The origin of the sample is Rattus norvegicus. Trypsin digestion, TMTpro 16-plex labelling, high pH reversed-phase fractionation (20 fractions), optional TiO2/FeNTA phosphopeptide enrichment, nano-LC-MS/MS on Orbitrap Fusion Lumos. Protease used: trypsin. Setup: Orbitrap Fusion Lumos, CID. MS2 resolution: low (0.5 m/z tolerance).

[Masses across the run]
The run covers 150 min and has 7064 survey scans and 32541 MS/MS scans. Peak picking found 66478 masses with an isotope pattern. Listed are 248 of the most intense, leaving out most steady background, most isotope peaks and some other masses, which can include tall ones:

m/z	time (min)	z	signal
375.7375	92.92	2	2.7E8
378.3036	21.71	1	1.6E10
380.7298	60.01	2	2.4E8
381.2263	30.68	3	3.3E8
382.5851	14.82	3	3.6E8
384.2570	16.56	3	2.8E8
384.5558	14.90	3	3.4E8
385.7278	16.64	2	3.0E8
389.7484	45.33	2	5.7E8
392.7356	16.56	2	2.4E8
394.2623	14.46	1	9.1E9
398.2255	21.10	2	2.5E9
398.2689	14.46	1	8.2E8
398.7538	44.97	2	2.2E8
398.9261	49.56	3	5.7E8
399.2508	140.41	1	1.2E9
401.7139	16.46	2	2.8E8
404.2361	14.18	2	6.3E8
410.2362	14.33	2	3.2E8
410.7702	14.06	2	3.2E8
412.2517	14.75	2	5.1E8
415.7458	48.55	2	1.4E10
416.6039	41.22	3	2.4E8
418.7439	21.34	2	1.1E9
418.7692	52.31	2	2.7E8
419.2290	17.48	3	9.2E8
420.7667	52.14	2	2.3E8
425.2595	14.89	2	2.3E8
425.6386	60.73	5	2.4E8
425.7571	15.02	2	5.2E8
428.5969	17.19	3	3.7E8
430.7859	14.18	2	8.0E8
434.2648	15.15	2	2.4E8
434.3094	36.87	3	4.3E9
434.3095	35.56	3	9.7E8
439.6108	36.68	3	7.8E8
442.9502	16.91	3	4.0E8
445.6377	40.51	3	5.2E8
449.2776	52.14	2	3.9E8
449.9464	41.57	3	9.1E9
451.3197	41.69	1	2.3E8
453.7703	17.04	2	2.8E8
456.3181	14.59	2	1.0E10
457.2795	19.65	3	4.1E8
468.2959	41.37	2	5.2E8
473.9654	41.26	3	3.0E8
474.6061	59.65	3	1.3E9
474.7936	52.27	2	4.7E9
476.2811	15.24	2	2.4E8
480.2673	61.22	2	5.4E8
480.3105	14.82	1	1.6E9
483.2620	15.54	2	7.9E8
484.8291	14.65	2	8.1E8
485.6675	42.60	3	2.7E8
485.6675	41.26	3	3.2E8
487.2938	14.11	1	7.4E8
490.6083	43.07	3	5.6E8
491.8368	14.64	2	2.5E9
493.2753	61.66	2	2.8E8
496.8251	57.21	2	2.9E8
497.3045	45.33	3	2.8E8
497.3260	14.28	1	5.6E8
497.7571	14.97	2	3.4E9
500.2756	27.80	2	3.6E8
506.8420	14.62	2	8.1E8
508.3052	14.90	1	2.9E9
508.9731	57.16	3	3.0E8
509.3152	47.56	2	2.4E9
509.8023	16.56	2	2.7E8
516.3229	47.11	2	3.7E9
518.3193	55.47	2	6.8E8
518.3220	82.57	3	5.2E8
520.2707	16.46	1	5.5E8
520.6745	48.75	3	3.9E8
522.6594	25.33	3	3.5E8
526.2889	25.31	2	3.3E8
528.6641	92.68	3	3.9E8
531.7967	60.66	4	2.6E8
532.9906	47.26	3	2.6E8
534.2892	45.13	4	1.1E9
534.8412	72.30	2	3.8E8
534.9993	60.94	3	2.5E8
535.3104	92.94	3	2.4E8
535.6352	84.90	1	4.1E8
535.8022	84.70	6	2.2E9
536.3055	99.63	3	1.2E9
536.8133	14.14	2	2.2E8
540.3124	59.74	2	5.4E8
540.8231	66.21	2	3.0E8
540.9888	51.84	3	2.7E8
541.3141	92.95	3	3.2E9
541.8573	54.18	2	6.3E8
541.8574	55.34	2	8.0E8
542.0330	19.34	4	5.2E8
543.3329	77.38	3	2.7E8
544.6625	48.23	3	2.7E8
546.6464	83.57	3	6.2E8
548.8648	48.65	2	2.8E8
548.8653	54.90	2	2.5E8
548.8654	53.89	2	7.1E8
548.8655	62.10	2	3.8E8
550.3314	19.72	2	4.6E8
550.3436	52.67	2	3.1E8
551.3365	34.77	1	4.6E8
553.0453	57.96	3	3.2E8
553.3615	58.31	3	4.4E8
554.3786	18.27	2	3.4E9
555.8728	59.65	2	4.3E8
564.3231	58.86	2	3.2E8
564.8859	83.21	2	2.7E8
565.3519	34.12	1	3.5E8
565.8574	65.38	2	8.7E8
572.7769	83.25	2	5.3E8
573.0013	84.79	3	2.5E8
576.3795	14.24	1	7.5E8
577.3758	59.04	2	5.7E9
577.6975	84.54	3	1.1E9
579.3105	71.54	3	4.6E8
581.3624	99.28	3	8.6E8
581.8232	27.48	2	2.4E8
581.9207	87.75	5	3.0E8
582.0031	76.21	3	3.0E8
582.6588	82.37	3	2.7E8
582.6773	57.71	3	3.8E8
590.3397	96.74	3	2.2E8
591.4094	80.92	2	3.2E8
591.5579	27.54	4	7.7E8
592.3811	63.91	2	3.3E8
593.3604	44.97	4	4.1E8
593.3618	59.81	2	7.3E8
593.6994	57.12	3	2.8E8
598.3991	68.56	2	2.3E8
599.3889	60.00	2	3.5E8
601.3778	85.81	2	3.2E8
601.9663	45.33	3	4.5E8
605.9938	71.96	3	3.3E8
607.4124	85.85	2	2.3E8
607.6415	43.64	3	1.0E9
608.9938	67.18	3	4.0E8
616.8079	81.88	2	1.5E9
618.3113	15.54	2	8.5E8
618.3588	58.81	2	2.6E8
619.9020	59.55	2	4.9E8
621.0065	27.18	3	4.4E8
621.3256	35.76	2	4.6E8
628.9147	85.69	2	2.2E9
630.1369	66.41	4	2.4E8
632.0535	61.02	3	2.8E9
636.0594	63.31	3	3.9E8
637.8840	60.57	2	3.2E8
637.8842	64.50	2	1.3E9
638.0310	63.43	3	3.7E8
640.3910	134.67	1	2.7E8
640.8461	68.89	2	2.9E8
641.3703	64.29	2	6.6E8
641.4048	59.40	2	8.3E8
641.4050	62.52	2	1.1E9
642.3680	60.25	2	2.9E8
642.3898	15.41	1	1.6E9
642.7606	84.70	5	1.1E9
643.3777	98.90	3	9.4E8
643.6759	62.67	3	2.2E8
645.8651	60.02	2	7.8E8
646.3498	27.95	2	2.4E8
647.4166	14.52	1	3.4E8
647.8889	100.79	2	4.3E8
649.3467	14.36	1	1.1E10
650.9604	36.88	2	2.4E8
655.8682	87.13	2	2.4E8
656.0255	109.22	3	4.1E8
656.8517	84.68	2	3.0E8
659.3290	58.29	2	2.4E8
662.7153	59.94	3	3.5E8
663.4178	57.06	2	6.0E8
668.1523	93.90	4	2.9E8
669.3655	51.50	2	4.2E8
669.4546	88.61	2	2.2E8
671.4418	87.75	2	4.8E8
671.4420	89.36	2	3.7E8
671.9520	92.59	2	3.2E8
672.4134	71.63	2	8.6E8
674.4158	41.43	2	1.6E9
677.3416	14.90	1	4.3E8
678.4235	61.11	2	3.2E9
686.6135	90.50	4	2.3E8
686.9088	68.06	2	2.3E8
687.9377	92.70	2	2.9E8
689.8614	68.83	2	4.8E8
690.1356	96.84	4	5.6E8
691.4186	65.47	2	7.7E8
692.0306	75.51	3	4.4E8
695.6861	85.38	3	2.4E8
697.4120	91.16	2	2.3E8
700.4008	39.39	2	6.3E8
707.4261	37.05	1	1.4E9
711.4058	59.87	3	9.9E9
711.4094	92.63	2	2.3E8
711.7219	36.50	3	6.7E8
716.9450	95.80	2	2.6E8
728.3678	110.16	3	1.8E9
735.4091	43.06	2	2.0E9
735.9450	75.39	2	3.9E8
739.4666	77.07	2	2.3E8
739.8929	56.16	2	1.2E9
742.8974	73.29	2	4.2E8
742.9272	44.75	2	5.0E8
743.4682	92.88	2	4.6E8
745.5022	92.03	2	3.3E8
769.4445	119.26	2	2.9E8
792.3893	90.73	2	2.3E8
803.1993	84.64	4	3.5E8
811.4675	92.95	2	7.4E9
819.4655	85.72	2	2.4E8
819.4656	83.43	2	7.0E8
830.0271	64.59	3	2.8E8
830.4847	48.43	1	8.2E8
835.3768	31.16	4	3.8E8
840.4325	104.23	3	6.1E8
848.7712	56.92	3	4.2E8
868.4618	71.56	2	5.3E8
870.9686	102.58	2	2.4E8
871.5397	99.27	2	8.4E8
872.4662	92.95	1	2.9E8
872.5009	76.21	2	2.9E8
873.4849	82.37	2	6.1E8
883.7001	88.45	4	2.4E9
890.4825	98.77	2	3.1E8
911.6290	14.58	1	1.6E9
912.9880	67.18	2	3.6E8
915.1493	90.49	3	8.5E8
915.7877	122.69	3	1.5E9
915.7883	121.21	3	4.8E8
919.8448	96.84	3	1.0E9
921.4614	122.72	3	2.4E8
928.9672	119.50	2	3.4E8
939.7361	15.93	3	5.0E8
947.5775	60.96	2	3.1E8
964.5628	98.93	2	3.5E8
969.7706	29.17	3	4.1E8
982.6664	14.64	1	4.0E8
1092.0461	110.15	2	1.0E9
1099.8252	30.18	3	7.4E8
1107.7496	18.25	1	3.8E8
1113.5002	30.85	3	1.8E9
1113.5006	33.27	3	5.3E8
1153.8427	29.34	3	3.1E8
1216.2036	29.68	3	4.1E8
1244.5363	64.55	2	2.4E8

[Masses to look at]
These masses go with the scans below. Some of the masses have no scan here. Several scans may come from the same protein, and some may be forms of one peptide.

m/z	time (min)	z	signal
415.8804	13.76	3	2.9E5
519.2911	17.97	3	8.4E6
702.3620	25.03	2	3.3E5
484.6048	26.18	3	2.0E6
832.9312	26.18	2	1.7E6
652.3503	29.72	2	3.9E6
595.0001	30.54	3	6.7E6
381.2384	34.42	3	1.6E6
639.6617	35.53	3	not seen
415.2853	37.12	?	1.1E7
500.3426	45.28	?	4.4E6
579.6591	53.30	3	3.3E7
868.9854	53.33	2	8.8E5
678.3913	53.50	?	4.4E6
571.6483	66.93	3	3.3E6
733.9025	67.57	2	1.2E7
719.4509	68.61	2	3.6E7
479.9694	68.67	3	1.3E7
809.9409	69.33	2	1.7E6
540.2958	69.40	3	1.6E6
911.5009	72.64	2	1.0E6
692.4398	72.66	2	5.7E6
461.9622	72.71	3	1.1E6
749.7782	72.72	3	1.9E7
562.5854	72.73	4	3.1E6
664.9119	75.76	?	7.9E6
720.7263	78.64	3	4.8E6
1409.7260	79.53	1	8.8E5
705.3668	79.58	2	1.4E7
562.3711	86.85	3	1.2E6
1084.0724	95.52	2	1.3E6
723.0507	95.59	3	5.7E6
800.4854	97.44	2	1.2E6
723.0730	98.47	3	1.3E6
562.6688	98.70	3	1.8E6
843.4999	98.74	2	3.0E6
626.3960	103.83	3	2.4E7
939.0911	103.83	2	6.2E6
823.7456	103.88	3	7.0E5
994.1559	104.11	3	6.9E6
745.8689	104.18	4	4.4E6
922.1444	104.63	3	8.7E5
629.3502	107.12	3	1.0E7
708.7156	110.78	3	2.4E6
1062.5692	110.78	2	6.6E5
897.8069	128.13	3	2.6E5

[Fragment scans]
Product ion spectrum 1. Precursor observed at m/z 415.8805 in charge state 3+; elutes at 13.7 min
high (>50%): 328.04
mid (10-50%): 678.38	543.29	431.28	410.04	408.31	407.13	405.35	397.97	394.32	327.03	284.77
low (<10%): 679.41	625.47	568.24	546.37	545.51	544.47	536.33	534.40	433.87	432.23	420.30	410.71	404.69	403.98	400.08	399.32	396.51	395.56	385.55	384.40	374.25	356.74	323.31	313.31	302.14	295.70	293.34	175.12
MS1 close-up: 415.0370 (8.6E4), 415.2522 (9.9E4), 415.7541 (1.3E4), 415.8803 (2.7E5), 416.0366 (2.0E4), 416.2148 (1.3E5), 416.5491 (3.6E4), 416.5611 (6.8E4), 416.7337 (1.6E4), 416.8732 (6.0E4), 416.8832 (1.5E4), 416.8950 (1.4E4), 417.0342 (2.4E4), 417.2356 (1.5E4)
Annotated peaks: y1 at 175.12 | y5++ at 284.77 | y6++ at 313.31 | y7++ at 356.74 | y3 at 374.25 | b5++ at 408.31 | parent-H2O+++ at 410.04 | b1 at 420.30 | y4 at 431.28 | y4 iso1 at 432.23 | b2 at 534.40 | b8++ at 536.33 | y5 at 568.24 | y6 at 625.47 | b4 at 678.38 | b4 iso1 at 679.41
Peptide matches:
#1 [TMTpro]-DNSGHGAQR [very high, 99%]

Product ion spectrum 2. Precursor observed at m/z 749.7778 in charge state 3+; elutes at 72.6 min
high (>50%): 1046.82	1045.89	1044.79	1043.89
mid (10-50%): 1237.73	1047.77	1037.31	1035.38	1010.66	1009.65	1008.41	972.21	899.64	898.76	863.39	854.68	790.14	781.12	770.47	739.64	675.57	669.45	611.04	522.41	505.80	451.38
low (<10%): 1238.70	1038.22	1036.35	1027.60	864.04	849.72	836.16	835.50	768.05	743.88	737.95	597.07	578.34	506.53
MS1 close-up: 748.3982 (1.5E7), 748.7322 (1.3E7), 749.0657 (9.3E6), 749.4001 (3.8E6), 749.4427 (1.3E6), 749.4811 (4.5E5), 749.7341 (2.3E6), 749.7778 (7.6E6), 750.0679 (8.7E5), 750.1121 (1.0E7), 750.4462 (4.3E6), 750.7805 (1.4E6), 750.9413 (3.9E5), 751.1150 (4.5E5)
Annotated peaks: y1 at 451.38 | y2 at 522.41 | b3 at 578.34 | b6++ at 611.04 | y3 at 669.45 | b7++ at 675.57 | b8++ at 739.64 | parent-H2O+++ at 743.88 | y4 at 770.47 | b9-H2O++ at 781.12 | b9++ at 790.14 | y9++ at 835.50 | b10-H2O++ at 854.68 | b10++ at 863.39 | y5 or b11++ at 898.76 | y6-H2O at 1009.65 | y6 at 1027.60 | y8 at 1237.73 | y8 iso1 at 1238.70
Peptide matches:
#1 [TMTpro]-GSEK[TMTpro]PLEQTFAK[TMTpro] [very high, 99%]

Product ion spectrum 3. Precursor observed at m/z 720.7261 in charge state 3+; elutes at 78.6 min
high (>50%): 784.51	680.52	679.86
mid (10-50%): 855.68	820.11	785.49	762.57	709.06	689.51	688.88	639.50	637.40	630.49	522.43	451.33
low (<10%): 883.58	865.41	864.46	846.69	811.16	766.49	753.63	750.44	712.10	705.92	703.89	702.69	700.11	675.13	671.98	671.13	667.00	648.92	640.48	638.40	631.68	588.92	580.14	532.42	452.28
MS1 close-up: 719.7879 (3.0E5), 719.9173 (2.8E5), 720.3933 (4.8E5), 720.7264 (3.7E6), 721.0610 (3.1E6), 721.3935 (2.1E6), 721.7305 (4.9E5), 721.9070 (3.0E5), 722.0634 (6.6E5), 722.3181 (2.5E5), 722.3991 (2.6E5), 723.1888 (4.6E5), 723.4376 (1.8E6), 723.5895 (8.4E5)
Annotated peaks: y1 at 451.33 | y1 iso1 at 452.28 | y2 at 522.43 | b2 at 532.42 | b8++ at 588.92 | b9-H2O++ at 630.49 | y3 at 637.40 | y3 iso1 at 638.40 | b9++ at 639.50 | y9++ at 648.92 | b10-H2O++ at 679.86 | b10++ at 688.88 | y10++ at 705.92 | b4 at 750.44 | b11++ at 762.57 | y4-H2O at 766.49 | y4 at 784.51 | y4 iso1 at 785.49 | b12-H2O++ at 811.16 | b12++ at 820.11 | b13++ or y13-H2O++ at 855.68 | b5 or y13++ at 864.46 | y5 at 883.58
Peptide matches:
#1 [TMTpro]-QVAM[Oxidation]NPTNTVFDAK[TMTpro] [very high, 99%]

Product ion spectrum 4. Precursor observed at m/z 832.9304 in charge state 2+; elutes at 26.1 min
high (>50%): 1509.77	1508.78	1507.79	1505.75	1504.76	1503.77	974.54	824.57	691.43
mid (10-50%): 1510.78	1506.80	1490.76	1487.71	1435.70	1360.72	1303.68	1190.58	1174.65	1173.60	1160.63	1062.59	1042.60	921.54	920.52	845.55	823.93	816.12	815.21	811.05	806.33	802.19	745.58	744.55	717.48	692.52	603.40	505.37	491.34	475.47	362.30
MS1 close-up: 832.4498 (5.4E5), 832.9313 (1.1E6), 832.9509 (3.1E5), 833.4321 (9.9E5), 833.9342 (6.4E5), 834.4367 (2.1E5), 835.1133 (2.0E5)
Annotated peaks: b1 at 362.30 | b2 at 475.47 | y5 at 505.37 | b3 at 603.40 | y7 at 691.43 | y7 iso1 at 692.52 | b4 at 717.48 | parent-H2O++ at 823.93 | b5 at 845.55 | b6 at 974.54 | y10 at 1062.59 | b8 at 1160.63 | y11-NH3 at 1173.60 | y11 at 1190.58 | y12 at 1303.68 | b12 at 1490.76
Peptide matches:
#1 [TMTpro]-GIQNQEGETTGAR [very high, 99%]

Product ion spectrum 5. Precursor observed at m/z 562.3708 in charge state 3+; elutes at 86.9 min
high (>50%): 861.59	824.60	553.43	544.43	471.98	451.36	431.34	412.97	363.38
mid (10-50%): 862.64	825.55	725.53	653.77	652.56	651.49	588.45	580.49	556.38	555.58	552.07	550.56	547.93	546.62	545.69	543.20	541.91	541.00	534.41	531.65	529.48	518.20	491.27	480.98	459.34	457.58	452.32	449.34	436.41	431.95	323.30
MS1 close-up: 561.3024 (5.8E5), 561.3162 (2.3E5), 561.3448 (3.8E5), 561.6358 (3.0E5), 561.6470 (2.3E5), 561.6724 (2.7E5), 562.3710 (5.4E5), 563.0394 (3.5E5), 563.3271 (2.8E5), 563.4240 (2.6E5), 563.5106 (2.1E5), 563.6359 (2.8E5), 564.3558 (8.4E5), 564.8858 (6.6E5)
Annotated peaks: b4++ at 363.38 | b5++ at 412.97 | y5++ at 431.34 | y1 at 451.36 | y1 iso1 at 452.32 | y6++ at 480.98 | b7++ at 518.20 | parent-H2O+++ at 556.38 | b3 at 588.45 | y3 at 651.49 | b4 at 725.53 | b5 at 824.60 | b5 iso1 at 825.55 | y5 at 861.59 | y5 iso1 at 862.64
Peptide matches:
#1 [TMTpro]-VALHVPISLK[TMTpro] [high, 90%]

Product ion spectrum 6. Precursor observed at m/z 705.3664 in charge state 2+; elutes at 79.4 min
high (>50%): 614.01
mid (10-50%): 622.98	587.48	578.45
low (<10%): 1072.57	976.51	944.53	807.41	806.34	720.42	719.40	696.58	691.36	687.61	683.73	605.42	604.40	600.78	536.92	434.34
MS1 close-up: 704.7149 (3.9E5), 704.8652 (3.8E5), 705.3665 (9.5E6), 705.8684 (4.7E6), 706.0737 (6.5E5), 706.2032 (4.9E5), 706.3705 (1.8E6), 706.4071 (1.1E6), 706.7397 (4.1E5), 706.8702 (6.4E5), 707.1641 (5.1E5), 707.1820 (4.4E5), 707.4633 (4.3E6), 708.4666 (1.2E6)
Annotated peaks: b3 at 604.40 | b3 iso1 at 605.42 | parent-H2O++ at 696.58 | b4 at 719.40 | b4 iso1 at 720.42 | y7 at 806.34 | y7 iso1 at 807.41 | b6 at 944.53 | b7 at 1072.57
Peptide matches:
#1 [TMTpro]-EAVDPQQTAF [high, 90%]

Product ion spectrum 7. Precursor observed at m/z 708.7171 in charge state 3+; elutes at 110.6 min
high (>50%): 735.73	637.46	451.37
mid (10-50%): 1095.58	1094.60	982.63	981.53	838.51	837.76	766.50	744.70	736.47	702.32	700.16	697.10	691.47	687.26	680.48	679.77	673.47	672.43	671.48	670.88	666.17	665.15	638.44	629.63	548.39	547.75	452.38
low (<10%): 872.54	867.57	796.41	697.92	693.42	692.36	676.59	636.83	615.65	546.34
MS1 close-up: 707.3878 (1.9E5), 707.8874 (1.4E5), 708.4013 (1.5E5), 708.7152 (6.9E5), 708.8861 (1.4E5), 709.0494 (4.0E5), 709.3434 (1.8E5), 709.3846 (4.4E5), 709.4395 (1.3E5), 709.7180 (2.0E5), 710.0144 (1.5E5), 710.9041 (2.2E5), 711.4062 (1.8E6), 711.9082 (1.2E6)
Annotated peaks: y1 at 451.37 | y1 iso1 at 452.38 | b7++ at 547.75 | b8++ at 629.63 | y2 at 637.46 | y2 iso1 at 638.44 | b9-H2O++ at 670.88 | b3 at 672.43 | b3 iso1 at 673.47 | b10-H2O++ at 735.73 | b10++ at 744.70 | y3 at 766.50 | b11++ at 837.76 | a5 at 838.51 | y4 at 867.57 | b6 at 981.53 | b7 at 1094.60 | b7 iso1 at 1095.58
Peptide matches:
#1 [TMTpro]-GFYPPDIYTEWK[TMTpro] [very high, 99%]

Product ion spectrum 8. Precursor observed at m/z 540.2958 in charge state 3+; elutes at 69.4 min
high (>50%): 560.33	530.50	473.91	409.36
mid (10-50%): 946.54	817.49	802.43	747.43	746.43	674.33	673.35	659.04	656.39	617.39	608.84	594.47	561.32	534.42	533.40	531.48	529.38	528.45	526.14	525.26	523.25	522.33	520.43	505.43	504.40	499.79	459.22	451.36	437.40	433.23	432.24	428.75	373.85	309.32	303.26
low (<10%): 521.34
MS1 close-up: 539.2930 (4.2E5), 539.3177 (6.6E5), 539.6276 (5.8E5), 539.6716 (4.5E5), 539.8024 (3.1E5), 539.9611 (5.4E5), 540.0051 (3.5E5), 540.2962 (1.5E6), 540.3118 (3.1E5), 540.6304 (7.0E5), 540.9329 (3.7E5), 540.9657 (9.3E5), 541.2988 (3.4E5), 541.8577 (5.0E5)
Annotated peaks: y2 at 303.26 | b4++ at 373.85 | b5++ at 409.36 | y3 at 432.24 | y7++ at 437.40 | b6++ at 473.91 | b2 at 504.40 | b2 iso1 at 505.43 | b7++ at 530.50 | parent-H2O+++ at 534.42 | y4 at 560.33 | y4 iso1 at 561.32 | b3 at 617.39 | y5-NH3 at 656.39 | b9++ at 659.04 | y5 at 673.35 | y5 iso1 at 674.33 | b4 at 746.43 | b4 iso1 at 747.43 | y6 at 802.43 | b5 at 817.49 | b6 at 946.54
Peptide matches:
#1 [TMTpro]-QALEAELQEQR [very high, 99%]

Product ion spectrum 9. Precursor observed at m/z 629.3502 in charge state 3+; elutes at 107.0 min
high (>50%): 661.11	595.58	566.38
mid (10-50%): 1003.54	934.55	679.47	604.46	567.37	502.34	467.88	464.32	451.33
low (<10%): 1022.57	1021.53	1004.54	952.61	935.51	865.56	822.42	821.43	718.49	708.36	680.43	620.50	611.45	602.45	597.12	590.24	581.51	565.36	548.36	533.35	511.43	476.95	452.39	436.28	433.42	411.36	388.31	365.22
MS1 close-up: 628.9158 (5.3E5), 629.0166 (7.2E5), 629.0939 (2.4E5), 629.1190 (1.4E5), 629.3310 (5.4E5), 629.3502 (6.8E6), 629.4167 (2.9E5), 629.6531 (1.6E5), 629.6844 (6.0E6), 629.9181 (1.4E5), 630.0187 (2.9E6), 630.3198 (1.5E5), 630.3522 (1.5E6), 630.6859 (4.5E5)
Annotated peaks: y1 at 451.33 | y1 iso1 at 452.39 | b5++ or y5-H2O++ at 467.88 | y5++ at 476.95 | b6-H2O++ at 502.34 | b6++ at 511.43 | y6++ at 533.35 | y2-H2O at 548.36 | y2 at 566.38 | y2 iso1 at 567.37 | b7-H2O++ at 595.58 | b7++ at 604.46 | b8++ at 661.11 | y3 at 679.47 | b3 at 708.36 | b9++ at 718.49 | b4 at 821.43 | b4 iso1 at 822.42 | y4 at 865.56 | b5 at 934.55 | y5 at 952.61 | b6-H2O at 1003.54 | b6 at 1021.53 | b6 iso1 at 1022.57
Peptide matches:
#1 [TMTpro]-C[Carbamidomethyl]NEIISWLDK[TMTpro] [very high, 99%]

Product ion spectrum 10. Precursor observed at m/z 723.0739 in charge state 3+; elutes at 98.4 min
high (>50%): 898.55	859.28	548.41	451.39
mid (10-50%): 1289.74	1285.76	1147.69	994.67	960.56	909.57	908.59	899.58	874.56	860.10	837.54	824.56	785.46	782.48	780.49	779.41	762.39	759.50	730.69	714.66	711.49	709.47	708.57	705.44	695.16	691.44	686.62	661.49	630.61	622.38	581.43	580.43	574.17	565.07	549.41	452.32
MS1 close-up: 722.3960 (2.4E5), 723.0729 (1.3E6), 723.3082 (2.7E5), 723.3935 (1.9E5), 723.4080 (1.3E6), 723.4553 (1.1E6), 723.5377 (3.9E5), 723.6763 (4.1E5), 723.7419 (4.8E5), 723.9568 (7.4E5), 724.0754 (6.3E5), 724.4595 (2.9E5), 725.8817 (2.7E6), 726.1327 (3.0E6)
Annotated peaks: y1 at 451.39 | y1 iso1 at 452.32 | b7-H2O++ at 565.07 | b7++ at 574.17 | y2 at 580.43 | y2 iso1 at 581.43 | b8++ at 630.61 | y3-NH3 at 691.44 | b9++ at 695.16 | y3 at 708.57 | y3 iso1 at 709.47 | b10++ at 730.69 | b4 at 759.50 | y4-NH3 at 762.39 | y4 at 779.41 | y4 iso1 at 780.49 | b11-H2O++ at 785.46 | b12++ at 859.28 | y5 at 908.59 | b6 at 960.56
Peptide matches:
#1 [TMTpro]-IQNVNSWLEAQEK[TMTpro] [very high, 99%]

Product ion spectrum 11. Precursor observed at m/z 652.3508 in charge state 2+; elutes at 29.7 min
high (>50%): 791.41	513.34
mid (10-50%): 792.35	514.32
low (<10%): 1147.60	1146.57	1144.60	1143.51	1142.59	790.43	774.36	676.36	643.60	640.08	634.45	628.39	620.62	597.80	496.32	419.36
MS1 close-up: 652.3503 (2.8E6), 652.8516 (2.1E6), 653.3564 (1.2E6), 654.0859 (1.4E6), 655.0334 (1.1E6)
Annotated peaks: y5 at 513.34 | y5 iso1 at 514.32 | parent-H2O++ at 643.60 | b4 at 676.36 | b5-NH3 at 774.36 | b5 at 791.41 | b5 iso1 at 792.35
Peptide matches:
#1 [TMTpro]-NAGEDPGLAR [high, 85%]

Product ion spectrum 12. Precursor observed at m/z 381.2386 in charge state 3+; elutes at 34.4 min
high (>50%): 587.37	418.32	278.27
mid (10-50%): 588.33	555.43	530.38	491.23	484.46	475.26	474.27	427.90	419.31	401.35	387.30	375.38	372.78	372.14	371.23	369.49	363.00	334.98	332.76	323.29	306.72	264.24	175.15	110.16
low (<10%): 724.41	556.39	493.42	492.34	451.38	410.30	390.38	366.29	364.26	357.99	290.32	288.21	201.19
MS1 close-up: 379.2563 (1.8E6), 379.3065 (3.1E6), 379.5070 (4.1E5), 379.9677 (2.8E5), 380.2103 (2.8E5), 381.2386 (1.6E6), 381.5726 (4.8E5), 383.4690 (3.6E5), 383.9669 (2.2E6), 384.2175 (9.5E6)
Annotated peaks: immonium H at 110.16 | y1 at 175.15 | y3++ at 201.19 | b2++ at 278.27 | y2 at 288.21 | b3++ at 306.72 | y6++ at 363.00 | b4++ at 371.23 | parent-H2O+++ at 375.38 | a1 at 390.38 | y3 at 401.35 | b1 at 418.32 | b1 iso1 at 419.31 | b5++ at 427.90 | b6++ at 484.46 | y4 at 530.38 | b2 at 555.43 | b2 iso1 at 556.39 | y5 at 587.37 | y5 iso1 at 588.33 | y6 at 724.41
Peptide matches:
#1 [TMTpro]-LHGEIIR [high, 90%]
#2 [TMTpro]-LHGELLR [very low, 5%]

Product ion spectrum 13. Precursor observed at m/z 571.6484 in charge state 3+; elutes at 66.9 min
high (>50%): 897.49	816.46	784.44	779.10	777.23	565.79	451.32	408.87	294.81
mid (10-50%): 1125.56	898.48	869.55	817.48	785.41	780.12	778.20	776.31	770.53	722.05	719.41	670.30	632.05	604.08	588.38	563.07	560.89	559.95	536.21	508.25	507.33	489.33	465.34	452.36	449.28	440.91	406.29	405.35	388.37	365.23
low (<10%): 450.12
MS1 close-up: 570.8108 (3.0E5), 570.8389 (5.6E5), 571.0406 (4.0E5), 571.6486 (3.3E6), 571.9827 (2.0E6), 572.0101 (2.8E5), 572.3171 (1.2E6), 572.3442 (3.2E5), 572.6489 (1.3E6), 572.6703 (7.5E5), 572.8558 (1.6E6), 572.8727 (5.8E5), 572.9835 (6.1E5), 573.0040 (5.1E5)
Annotated peaks: y2++ at 294.81 | y4++ at 408.87 | b5++ at 449.28 | y1 at 451.32 | y1 iso1 at 452.36 | y5++ at 465.34 | b2 at 507.33 | b2 iso1 at 508.25 | parent-H2O+++ at 565.79 | y2 at 588.38 | y7++ at 604.08 | b8++ at 632.05 | b3 at 670.30 | y3 at 719.41 | b4 at 784.44 | b4 iso1 at 785.41 | y4 at 816.46 | y4 iso1 at 817.48 | b5 at 897.49 | b5 iso1 at 898.48 | b7 at 1125.56
Peptide matches:
#1 [TMTpro]-SN[Deamidated]YNLPMHK[TMTpro] [high, 95%]

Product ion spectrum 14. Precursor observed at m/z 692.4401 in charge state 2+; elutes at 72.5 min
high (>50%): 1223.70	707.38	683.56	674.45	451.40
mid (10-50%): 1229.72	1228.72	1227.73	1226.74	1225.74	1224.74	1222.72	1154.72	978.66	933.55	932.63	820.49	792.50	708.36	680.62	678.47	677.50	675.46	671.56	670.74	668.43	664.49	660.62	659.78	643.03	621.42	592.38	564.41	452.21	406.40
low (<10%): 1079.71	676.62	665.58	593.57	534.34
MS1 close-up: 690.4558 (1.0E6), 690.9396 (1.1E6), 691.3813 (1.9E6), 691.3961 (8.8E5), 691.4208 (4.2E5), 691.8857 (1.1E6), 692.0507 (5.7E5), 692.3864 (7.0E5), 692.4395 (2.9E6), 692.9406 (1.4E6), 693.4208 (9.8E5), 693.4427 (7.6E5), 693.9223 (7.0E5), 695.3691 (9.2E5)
Annotated peaks: b1 at 406.40 | y1 at 451.40 | y1 iso1 at 452.21 | y2 or a3 at 564.41 | b3 at 592.38 | y3 at 677.50 | y3 iso1 at 678.47 | parent-H2O++ at 683.56 | b4 at 707.38 | b4 iso1 at 708.36 | y4 at 792.50 | b5 at 820.49 | b6 at 933.55 | y6 at 978.66
Peptide matches:
#1 [TMTpro]-TSVDIIK[TMTpro] [very high, 98%]

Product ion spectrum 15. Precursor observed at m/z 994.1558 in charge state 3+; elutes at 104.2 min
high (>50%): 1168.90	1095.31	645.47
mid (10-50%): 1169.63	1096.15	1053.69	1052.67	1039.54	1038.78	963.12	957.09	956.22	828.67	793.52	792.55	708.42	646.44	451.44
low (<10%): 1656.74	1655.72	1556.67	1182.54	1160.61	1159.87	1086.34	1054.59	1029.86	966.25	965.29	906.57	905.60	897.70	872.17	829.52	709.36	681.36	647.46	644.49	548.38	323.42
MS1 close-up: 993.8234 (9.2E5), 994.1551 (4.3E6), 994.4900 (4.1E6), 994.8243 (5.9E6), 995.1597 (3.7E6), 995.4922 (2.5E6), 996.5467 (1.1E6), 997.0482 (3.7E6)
Annotated peaks: y3++ at 323.42 | y1 at 451.44 | y2 at 548.38 | y3 at 645.47 | y3 iso1 at 646.44 | b3 at 708.42 | b3 iso1 at 709.36 | y4 at 792.55 | y4 iso1 at 793.52 | b12++ at 828.67 | b13++ at 872.17 | y5 at 905.60 | b14-H2O++ at 906.57 | b15-H2O++ at 956.22 | b15++ at 965.29 | b16++ at 1038.78 | y6 at 1052.67 | y6 iso1 at 1053.69 | b17++ at 1095.31 | b18++ at 1168.90 | b7 at 1182.54 | b11 at 1556.67 | b12 at 1655.72 | b12 iso1 at 1656.74
Peptide matches:
#1 [TMTpro]-EC[Carbamidomethyl]NPC[Carbamidomethyl]GC[Carbamidomethyl]TGSEVSSVFIFPPK[TMTpro] [very high, 99%]

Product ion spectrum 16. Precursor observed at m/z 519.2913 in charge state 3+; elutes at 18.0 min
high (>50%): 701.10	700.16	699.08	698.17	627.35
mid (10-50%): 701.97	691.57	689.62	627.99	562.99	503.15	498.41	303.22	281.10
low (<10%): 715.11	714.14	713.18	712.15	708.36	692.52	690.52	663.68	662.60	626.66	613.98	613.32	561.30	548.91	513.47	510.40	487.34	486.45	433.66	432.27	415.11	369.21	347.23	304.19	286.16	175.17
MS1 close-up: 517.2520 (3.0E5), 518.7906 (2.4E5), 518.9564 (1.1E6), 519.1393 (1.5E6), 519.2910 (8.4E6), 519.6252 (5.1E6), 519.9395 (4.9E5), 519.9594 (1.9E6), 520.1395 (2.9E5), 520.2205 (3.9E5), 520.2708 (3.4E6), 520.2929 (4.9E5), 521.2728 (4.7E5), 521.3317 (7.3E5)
Annotated peaks: y1 at 175.17 | y4++ at 281.10 | y2-NH3 at 286.16 | y2 at 303.22 | y3 at 432.27 | b3++ at 498.41 | parent-H2O+++ at 513.47 | y4 at 561.30 | b4++ at 562.99 | b5++ at 627.35 | b6++ at 691.57
Peptide matches:
#1 [TMTpro]-EK[TMTpro]EEEQR [moderate, 70%]
#2 [TMTpro]-K[TMTpro]EEEQER [very low, 25%]

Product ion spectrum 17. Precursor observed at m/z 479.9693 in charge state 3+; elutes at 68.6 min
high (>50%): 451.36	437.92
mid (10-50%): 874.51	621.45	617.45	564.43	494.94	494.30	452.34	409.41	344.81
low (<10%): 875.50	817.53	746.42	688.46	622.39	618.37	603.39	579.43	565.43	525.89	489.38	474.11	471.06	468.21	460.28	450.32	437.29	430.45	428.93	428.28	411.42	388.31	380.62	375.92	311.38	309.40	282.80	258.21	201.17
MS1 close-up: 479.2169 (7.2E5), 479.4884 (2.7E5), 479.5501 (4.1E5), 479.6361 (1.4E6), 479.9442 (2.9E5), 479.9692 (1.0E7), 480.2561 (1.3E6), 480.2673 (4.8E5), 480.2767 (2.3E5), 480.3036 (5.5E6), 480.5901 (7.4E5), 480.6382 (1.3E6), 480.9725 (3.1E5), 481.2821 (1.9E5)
Annotated peaks: y2++ at 282.80 | y3++ at 311.38 | b4++ at 344.81 | y4++ at 375.92 | b5++ at 409.41 | y5++ at 411.42 | b6++ at 437.92 | y1 at 451.36 | y1 iso1 at 452.34 | b2 at 489.38 | b7++ at 494.30 | y2 at 564.43 | y2 iso1 at 565.43 | y3-H2O at 603.39 | b3 at 617.45 | b3 iso1 at 618.37 | y3 at 621.45 | y3 iso1 at 622.39 | b4 at 688.46 | b5 at 817.53 | b6 at 874.51 | b6 iso1 at 875.50
Peptide matches:
#1 [TMTpro]-IAQAEGLK[TMTpro] [very high, 99%]

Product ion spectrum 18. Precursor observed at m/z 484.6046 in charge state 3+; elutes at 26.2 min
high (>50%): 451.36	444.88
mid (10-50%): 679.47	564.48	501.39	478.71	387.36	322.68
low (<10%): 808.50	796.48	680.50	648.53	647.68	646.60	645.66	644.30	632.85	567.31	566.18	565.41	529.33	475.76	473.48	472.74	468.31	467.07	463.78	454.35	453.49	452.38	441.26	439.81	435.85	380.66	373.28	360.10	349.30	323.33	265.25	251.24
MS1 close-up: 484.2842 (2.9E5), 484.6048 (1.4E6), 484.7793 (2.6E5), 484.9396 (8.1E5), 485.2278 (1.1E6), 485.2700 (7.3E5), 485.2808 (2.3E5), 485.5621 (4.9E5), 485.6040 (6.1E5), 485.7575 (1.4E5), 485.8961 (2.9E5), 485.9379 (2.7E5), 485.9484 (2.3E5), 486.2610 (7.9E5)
Annotated peaks: b3++ at 322.68 | b4++ at 387.36 | b5++ at 444.88 | y1 at 451.36 | y1 iso1 at 452.38 | parent-H2O+++ at 478.71 | b6++ or a2 at 501.39 | b2 at 529.33 | y2 at 564.48 | y2 iso1 at 565.41 | b3 at 644.30 | y3 at 679.47 | y3 iso1 at 680.50 | y4 at 808.50
Peptide matches:
#1 [TMTpro]-SHDEDIK[TMTpro] [very high, 99%]

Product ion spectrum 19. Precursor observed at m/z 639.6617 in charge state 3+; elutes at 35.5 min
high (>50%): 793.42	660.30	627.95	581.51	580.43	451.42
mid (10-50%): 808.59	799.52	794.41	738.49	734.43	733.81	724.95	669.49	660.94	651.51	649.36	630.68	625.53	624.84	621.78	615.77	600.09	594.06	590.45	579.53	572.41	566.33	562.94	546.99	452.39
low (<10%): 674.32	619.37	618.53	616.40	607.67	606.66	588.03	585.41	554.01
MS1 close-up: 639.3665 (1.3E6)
Annotated peaks: y1 at 451.42 | y1 iso1 at 452.39 | b9++ at 546.99 | y8++ at 562.94 | y2 at 580.43 | b10++ at 590.45 | y9++ at 606.66 | b4 at 649.36 | y3 at 651.51 | b12++ at 669.49 | b13++ at 733.81 | y4 at 738.49 | b6 at 793.42 | b6 iso1 at 794.41
Peptide matches:
#1 [TMTpro]-ADSAGSPDSSSAEK[TMTpro] [very high, 99%]

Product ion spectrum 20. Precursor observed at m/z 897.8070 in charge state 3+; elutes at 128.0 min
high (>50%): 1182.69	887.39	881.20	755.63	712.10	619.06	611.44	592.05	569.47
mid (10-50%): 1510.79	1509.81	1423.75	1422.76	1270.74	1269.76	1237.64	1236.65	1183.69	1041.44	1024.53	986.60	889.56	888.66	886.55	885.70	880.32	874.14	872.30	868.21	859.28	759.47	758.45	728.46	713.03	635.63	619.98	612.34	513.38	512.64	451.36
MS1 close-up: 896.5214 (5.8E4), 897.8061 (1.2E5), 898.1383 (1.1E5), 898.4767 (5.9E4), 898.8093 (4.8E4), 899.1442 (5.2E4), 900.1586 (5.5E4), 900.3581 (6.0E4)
Annotated peaks: y1 at 451.36 | y7++ at 592.05 | y2 at 611.44 | y2 iso1 at 612.34 | b8++ at 619.06 | y8++ at 635.63 | b9++ at 712.10 | y9++ at 728.46 | b10++ at 755.63 | y3 at 758.45 | y3 iso1 at 759.47 | y4 at 887.39 | y5 at 986.60 | b6 at 1024.53 | b15++ at 1041.44 | y7 at 1182.69 | y7 iso1 at 1183.69 | b8 at 1236.65 | b8 iso1 at 1237.64 | y8 at 1269.76 | y8 iso1 at 1270.74 | b9 at 1422.76 | b9 iso1 at 1423.75 | b10 at 1509.81 | b10 iso1 at 1510.79
Peptide matches:
#1 [TMTpro]-STC[Carbamidomethyl]LEELVWSPVVEFC[Carbamidomethyl]K[TMTpro] [very high, 99%]

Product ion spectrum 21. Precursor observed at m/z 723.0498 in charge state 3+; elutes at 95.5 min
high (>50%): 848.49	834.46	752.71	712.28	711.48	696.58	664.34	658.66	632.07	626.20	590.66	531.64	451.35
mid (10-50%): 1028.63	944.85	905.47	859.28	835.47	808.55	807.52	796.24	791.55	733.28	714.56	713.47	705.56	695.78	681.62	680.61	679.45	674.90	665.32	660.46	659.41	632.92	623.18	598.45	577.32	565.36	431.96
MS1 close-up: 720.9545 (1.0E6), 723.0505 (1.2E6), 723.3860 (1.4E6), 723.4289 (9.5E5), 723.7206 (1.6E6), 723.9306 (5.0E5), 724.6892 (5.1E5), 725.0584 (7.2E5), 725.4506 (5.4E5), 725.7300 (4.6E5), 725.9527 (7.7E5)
Annotated peaks: y5 at 577.32 | b9++ at 632.07 | b3 at 660.46 | y6 at 664.34 | y6 iso1 at 665.32 | b11++ at 695.78 | b12++ at 752.71 | b4 at 791.55 | b13++ at 796.24 | y8 at 834.46 | y8 iso1 at 835.47 | y9 at 905.47
Peptide matches:
#1 [TMTpro]-ILEMAQANSAGISDTVSR [high, 90%]

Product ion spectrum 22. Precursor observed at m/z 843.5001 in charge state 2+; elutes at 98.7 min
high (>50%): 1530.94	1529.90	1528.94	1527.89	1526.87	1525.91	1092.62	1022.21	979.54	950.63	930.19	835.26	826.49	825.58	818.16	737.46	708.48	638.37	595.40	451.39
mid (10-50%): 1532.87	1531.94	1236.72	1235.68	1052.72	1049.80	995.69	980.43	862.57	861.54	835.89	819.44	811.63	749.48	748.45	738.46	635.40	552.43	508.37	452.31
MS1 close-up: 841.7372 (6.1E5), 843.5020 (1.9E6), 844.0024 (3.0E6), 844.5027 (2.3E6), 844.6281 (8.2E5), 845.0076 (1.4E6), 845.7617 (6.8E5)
Annotated peaks: y1 at 451.39 | y2 at 552.43 | b3 at 635.40 | y3 at 738.46 | b4 at 748.45 | y4 at 825.58 | b5 at 861.54 | b8 at 1235.68 | b8 iso1 at 1236.72
Peptide matches:
#1 [TMTpro]-C[Carbamidomethyl]GILISWTK[TMTpro] [very high, 99%]

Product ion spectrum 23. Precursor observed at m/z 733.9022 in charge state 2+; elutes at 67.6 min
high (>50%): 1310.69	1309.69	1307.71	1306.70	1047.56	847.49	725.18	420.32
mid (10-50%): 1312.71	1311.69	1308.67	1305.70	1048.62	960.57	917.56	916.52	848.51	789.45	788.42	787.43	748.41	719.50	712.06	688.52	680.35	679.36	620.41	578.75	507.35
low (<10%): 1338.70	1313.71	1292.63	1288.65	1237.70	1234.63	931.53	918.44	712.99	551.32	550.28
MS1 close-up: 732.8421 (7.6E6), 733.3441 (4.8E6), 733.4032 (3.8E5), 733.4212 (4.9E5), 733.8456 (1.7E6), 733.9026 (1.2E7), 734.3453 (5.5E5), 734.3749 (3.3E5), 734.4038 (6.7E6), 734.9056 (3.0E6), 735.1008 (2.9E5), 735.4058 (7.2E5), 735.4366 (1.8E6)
Annotated peaks: b1 at 420.32 | b2 or y4 at 507.35 | y5 or b3 at 620.41 | b4 at 719.50 | parent-H2O++ at 725.18 | y6 at 748.41 | y7 at 847.49 | y7 iso1 at 848.51 | y8 or b6 at 960.57 | y9 at 1047.56 | y9 iso1 at 1048.62 | b9 at 1292.63
Peptide matches:
#1 [TMTpro]-DSIVQLC[Carbamidomethyl]TAR [very high, 99%]

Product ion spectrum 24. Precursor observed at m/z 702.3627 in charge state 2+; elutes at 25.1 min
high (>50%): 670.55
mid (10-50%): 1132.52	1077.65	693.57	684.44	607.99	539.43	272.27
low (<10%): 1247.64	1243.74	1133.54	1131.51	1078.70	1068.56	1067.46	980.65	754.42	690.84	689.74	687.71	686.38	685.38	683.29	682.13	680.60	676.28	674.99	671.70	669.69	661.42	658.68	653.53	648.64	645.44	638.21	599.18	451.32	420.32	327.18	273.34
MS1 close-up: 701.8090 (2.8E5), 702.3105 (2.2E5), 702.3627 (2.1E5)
Annotated peaks: b2 at 327.18 | y1 at 451.32 | y7++ at 539.43 | y8++ at 607.99 | y3 at 653.53 | parent-H2O++ at 693.57 | y4 at 754.42 | y6 at 980.65 | y7 at 1077.65 | y7 iso1 at 1078.70
Peptide matches:
#1 [Acetyl]-M[Oxidation]HPPETTTK[TMTpro] [very high, 99%]

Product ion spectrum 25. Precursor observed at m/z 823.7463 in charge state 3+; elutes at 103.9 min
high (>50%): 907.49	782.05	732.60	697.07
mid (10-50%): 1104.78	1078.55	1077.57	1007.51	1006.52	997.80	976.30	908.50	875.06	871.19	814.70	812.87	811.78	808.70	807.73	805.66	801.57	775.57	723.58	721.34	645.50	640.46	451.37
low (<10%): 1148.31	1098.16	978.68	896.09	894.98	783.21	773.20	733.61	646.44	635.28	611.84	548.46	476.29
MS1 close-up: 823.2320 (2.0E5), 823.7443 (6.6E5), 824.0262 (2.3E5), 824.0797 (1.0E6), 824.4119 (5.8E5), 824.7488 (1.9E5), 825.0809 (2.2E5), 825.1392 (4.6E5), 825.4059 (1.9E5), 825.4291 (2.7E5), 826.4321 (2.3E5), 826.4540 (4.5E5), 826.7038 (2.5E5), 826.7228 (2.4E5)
Annotated peaks: y4 at 476.29 | b9++ at 611.84 | b10++ at 640.46 | b3 at 645.50 | b3 iso1 at 646.44 | b11++ at 697.07 | y6 at 721.34 | b12-H2O++ at 723.58 | b12++ or b4 at 732.60 | b13-H2O++ at 773.20 | b13++ at 782.05 | b14++ at 875.06 | y7 at 907.49 | y7 iso1 at 908.50 | b16++ at 997.80 | y8 at 1006.52 | y8 iso1 at 1007.51 | y9 at 1077.57 | y9 iso1 at 1078.55 | b18++ at 1104.78 | b19++ at 1148.31
Peptide matches:
#1 [TMTpro]-QLVSC[Carbamidomethyl]SADGGIAVWNMDVSR [high, 90%]

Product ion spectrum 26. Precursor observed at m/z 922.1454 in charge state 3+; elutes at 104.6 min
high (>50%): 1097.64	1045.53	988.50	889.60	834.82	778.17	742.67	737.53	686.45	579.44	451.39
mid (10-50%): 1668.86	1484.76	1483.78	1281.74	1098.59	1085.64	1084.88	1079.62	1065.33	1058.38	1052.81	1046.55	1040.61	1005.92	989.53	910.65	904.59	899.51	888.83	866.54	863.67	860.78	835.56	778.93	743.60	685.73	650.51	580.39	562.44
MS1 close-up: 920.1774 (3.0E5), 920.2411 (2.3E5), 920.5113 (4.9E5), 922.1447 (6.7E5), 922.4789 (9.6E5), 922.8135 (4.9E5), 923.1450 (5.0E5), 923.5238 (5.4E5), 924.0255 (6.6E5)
Annotated peaks: y1 at 451.39 | y2-NH3 at 562.44 | y2 at 579.44 | y2 iso1 at 580.39 | y3 at 650.51 | b10++ at 685.73 | y4 at 737.53 | b11++ at 742.67 | b12++ at 778.17 | b13++ at 834.82 | y14++ at 860.78 | y5 at 866.54 | y15++ at 888.83 | b5-H2O at 899.51 | b6 at 988.50 | b6 iso1 at 989.53 | y7 at 1040.61 | b7 at 1045.53 | b7 iso1 at 1046.55 | b18++ at 1058.38 | y8-H2O at 1079.62 | y8 at 1097.64 | y8 iso1 at 1098.59 | y10 at 1281.74 | b11 at 1483.78 | b11 iso1 at 1484.76
Peptide matches:
#1 [TMTpro]-SFC[Carbamidomethyl]SMAGPN[Deamidated]LIAIGSSESAQK[TMTpro] [high, 90%]

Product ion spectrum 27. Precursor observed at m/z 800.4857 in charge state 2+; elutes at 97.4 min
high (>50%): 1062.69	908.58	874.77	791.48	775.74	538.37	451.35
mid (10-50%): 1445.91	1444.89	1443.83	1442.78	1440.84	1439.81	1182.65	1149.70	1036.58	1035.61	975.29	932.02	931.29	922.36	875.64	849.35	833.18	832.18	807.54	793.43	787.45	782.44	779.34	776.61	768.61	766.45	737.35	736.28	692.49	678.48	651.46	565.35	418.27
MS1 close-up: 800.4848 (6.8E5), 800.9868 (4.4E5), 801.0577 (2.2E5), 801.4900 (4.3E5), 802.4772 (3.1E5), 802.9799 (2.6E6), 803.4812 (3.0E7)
Annotated peaks: b1 at 418.27 | y1 at 451.35 | b2 at 565.35 | b3 at 678.48 | y3 at 692.49 | parent-H2O++ at 791.48 | b4 at 793.43 | y4 at 807.54 | b5 at 908.58 | y6 at 1035.61 | b6 at 1036.58 | b7 at 1149.70 | y7 at 1182.65
Peptide matches:
#1 [TMTpro]-LFLDDQLK[TMTpro] [very high, 99%]

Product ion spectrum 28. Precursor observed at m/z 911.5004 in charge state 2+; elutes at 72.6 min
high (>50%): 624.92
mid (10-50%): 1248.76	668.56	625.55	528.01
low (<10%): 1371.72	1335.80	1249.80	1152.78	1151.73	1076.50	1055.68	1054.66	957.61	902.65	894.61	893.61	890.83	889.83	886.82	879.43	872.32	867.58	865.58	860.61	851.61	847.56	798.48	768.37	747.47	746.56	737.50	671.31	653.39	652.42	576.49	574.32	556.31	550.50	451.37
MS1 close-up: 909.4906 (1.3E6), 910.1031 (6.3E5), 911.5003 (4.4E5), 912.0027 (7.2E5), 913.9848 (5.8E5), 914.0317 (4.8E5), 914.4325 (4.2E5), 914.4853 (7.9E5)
Annotated peaks: y1 at 451.37 | y7++ at 528.01 | y2 at 550.50 | y8++ at 576.49 | y9++ at 624.92 | y10++ at 668.56 | b6 at 671.31 | y4 at 746.56 | y4 iso1 at 747.47 | b7 at 768.37 | y5 at 860.61 | parent-H2O++ at 902.65 | y6 at 957.61 | y7 at 1054.66 | y7 iso1 at 1055.68 | b10 at 1076.50 | y8 at 1151.73 | y8 iso1 at 1152.78 | y9 at 1248.76 | y9 iso1 at 1249.80 | y10 at 1335.80 | b13 at 1371.72
Peptide matches:
#1 EDEISPPPPNPVVK[TMTpro] [very high, 99%]

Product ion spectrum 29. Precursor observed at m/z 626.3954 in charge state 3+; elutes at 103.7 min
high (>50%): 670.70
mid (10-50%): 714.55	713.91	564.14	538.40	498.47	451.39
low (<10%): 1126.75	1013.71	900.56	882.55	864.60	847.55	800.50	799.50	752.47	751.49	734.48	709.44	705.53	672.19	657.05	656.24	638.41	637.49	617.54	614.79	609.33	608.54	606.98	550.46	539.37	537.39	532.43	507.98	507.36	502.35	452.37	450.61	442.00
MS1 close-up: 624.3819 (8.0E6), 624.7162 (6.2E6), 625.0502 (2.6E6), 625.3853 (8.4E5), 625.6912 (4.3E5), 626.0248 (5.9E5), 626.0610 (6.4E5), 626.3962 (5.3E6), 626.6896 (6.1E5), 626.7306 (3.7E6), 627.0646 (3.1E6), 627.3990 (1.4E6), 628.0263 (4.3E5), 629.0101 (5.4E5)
Annotated peaks: b6-H2O++ at 442.00 | y1 at 451.39 | y1 iso1 at 452.37 | b7-H2O++ at 498.47 | b7++ at 507.36 | b2 at 532.43 | y2 at 538.40 | y2 iso1 at 539.37 | b8++ at 564.14 | y3 at 637.49 | y3 iso1 at 638.41 | b10++ at 670.70 | b11++ at 713.91 | y4-NH3 at 734.48 | y4 at 751.49 | y4 iso1 at 752.47 | b5 at 799.50 | b5 iso1 at 800.50 | b6 at 900.56 | b7 at 1013.71 | b8 at 1126.75
Peptide matches:
#1 [TMTpro]-NIPGITLLNVSK[TMTpro] [very high, 99%]

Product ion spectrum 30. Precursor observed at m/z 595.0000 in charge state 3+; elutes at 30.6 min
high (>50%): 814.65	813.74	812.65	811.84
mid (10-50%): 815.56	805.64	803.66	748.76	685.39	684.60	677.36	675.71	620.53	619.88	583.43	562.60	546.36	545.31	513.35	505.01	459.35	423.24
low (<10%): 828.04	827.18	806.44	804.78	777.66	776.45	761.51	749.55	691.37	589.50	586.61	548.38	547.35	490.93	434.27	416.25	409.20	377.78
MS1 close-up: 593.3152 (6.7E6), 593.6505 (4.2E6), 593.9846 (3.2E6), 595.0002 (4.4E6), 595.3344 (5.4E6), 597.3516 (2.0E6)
Annotated peaks: y3 at 416.25 | b1 at 434.27 | y4 at 545.31 | b5++ at 562.60 | b6++ at 619.88 | y9++ or b7-H2O++ at 675.71 | b7++ at 684.60 | b4 at 691.37 | b8++ at 748.76
Peptide matches:
#1 [TMTpro]-EAGEK[TMTpro]DEQIR [very high, 99%]

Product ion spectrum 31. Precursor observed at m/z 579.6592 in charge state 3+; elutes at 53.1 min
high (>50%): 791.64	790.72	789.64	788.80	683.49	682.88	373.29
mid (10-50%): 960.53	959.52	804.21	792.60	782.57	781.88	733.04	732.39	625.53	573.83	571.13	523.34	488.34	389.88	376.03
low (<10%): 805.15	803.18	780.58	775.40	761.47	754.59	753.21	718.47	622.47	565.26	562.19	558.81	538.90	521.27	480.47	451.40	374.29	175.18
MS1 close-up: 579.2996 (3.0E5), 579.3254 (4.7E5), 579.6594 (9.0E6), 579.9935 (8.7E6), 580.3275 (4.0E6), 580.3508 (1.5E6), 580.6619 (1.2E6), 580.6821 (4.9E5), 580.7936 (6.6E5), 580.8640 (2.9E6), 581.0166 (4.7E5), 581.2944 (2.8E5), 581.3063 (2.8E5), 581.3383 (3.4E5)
Annotated peaks: y1 at 175.18 | y3 at 373.29 | y3 iso1 at 374.29 | b4++ at 389.88 | y9++ at 480.47 | y4 at 488.34 | b2 at 523.34 | parent-H2O+++ at 573.83 | b3 at 622.47 | b9++ at 625.53 | b10++ at 682.88 | y6 at 718.47 | b11++ at 732.39 | b4-NH3 at 761.47 | y7 at 775.40 | b12++ at 781.88 | y9 at 959.52 | y9 iso1 at 960.53
Peptide matches:
#1 [TMTpro]-AFVRPSGTEDVVR [very high, 99%]

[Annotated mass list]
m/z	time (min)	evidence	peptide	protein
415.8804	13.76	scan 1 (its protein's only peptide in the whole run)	[TMTpro]-DNSGHGAQR	Bscl2 (rests on one peptide)
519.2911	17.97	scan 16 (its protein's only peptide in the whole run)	[TMTpro]-EK[TMTpro]EEEQR (uncertain)	Cspp1, if the peptide is right (rests on one peptide)
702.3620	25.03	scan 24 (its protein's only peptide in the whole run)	[Acetyl]-M[Oxidation]HPPETTTK[TMTpro]	Slc12a6 (rests on one peptide)
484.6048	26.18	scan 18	[TMTpro]-SHDEDIK[TMTpro]	Syne2
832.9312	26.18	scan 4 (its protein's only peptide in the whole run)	[TMTpro]-GIQNQEGETTGAR	Btbd8 (rests on one peptide)
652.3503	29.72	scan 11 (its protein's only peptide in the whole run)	[TMTpro]-NAGEDPGLAR	DCD of Homo sapiens, a contaminant (rests on one peptide)
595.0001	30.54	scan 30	[TMTpro]-EAGEK[TMTpro]DEQIR	Golga4
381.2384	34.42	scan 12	[TMTpro]-LHGEIIR	Syne2
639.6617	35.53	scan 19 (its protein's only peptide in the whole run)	[TMTpro]-ADSAGSPDSSSAEK[TMTpro]	Akap9 (rests on one peptide)
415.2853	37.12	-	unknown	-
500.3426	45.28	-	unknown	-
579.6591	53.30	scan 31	[TMTpro]-AFVRPSGTEDVVR	Pgm3
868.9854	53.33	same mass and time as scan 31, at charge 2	[TMTpro]-AFVRPSGTEDVVR	Pgm3
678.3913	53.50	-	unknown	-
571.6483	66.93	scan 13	[TMTpro]-SN[Deamidated]YNLPMHK[TMTpro]	Rpl4
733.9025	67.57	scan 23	[TMTpro]-DSIVQLC[Carbamidomethyl]TAR	Prkar1a
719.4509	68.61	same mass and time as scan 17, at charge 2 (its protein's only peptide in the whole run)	[TMTpro]-IAQAEGLK[TMTpro]	Hint2 (rests on one peptide)
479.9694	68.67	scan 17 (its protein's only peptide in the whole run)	[TMTpro]-IAQAEGLK[TMTpro]	Hint2 (rests on one peptide)
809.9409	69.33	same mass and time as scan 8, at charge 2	[TMTpro]-QALEAELQEQR	Golga4
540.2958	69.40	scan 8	[TMTpro]-QALEAELQEQR	Golga4
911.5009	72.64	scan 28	EDEISPPPPNPVVK[TMTpro]	Prkar1a
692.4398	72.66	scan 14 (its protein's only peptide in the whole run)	[TMTpro]-TSVDIIK[TMTpro]	Acsf3 (rests on one peptide)
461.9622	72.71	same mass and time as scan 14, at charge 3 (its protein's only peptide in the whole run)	[TMTpro]-TSVDIIK[TMTpro]	Acsf3 (rests on one peptide)
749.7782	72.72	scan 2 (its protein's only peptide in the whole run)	[TMTpro]-GSEK[TMTpro]PLEQTFAK[TMTpro]	Sacm1l (rests on one peptide)
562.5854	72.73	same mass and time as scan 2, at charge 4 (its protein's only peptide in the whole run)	[TMTpro]-GSEK[TMTpro]PLEQTFAK[TMTpro]	Sacm1l (rests on one peptide)
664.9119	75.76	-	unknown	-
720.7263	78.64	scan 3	[TMTpro]-QVAM[Oxidation]NPTNTVFDAK[TMTpro]	Hspa8
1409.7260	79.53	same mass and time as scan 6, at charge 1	[TMTpro]-EAVDPQQTAF	Pgm3
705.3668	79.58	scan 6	[TMTpro]-EAVDPQQTAF	Pgm3
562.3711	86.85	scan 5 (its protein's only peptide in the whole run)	[TMTpro]-VALHVPISLK[TMTpro]	Lifr (rests on one peptide)
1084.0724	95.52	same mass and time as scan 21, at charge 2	[TMTpro]-ILEMAQANSAGISDTVSR	Golga4
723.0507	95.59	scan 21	[TMTpro]-ILEMAQANSAGISDTVSR	Golga4
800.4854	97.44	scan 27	[TMTpro]-LFLDDQLK[TMTpro]	Syne2
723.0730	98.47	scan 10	[TMTpro]-IQNVNSWLEAQEK[TMTpro]	Syne2
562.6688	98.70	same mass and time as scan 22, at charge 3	[TMTpro]-C[Carbamidomethyl]GILISWTK[TMTpro]	Hk1
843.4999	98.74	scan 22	[TMTpro]-C[Carbamidomethyl]GILISWTK[TMTpro]	Hk1
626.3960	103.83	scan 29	[TMTpro]-NIPGITLLNVSK[TMTpro]	Rpl4
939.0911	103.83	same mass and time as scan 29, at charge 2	[TMTpro]-NIPGITLLNVSK[TMTpro]	Rpl4
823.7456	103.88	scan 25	[TMTpro]-QLVSC[Carbamidomethyl]SADGGIAVWNMDVSR	Wdfy1
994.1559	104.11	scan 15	[TMTpro]-EC[Carbamidomethyl]NPC[Carbamidomethyl]GC[Carbamidomethyl]TGSEVSSVFIFPPK[TMTpro]	Igg-2a
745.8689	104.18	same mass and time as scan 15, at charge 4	[TMTpro]-EC[Carbamidomethyl]NPC[Carbamidomethyl]GC[Carbamidomethyl]TGSEVSSVFIFPPK[TMTpro]	Igg-2a
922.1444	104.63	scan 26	[TMTpro]-SFC[Carbamidomethyl]SMAGPN[Deamidated]LIAIGSSESAQK[TMTpro]	Ddah1
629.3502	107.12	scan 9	[TMTpro]-C[Carbamidomethyl]NEIISWLDK[TMTpro]	Hspa8
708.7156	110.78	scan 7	[TMTpro]-GFYPPDIYTEWK[TMTpro]	Igg-2a
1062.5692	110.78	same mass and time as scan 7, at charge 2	[TMTpro]-GFYPPDIYTEWK[TMTpro]	Igg-2a
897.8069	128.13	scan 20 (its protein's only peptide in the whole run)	[TMTpro]-STC[Carbamidomethyl]LEELVWSPVVEFC[Carbamidomethyl]K[TMTpro]	Cd55 (rests on one peptide)

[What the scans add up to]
- Scans 3 and 9: 2 peptides of Heat shock cognate 71 kDa protein (Hspa8, P63018). These scans cover residues 58-71 and 574-583 of its 646 residues.
- Scans 6 and 31: 2 peptides of Phosphoacetylglucosamine mutase (Pgm3, A6I1U8). These scans cover residues 113-122 and 493-505 of its 552 residues.
- Scans 7 and 15: 2 peptides of Ig gamma-2A chain C region (Igg-2a, P20760). These scans cover residues 101-121 and 246-257 of its 322 residues.
- Scans 8, 21 and 30: 3 peptides of Golgin subfamily A member 4 (Golga4, Q5U4E6). These scans cover residues 765-775, 1044-1061 and 1514-1523 of its 2259 residues.
- Scans 10, 12, 18 and 27: 4 peptides of Nesprin-2 (Syne2, A0A5P8DHK3). These scans cover residues 704-710, 2914-2921, 3101-3107 and 5176-5188 of its 6876 residues.
- Scans 13 and 29: 2 peptides of Large ribosomal subunit protein uL4 (Rpl4, P50878). These scans cover residues 223-234 and 275-283 of its 421 residues.
- Scans 23 and 28: 2 peptides of cAMP-dependent protein kinase type I-alpha regulatory subunit (Prkar1a, P09456). These scans cover residues 33-42 and 79-92 of its 381 residues.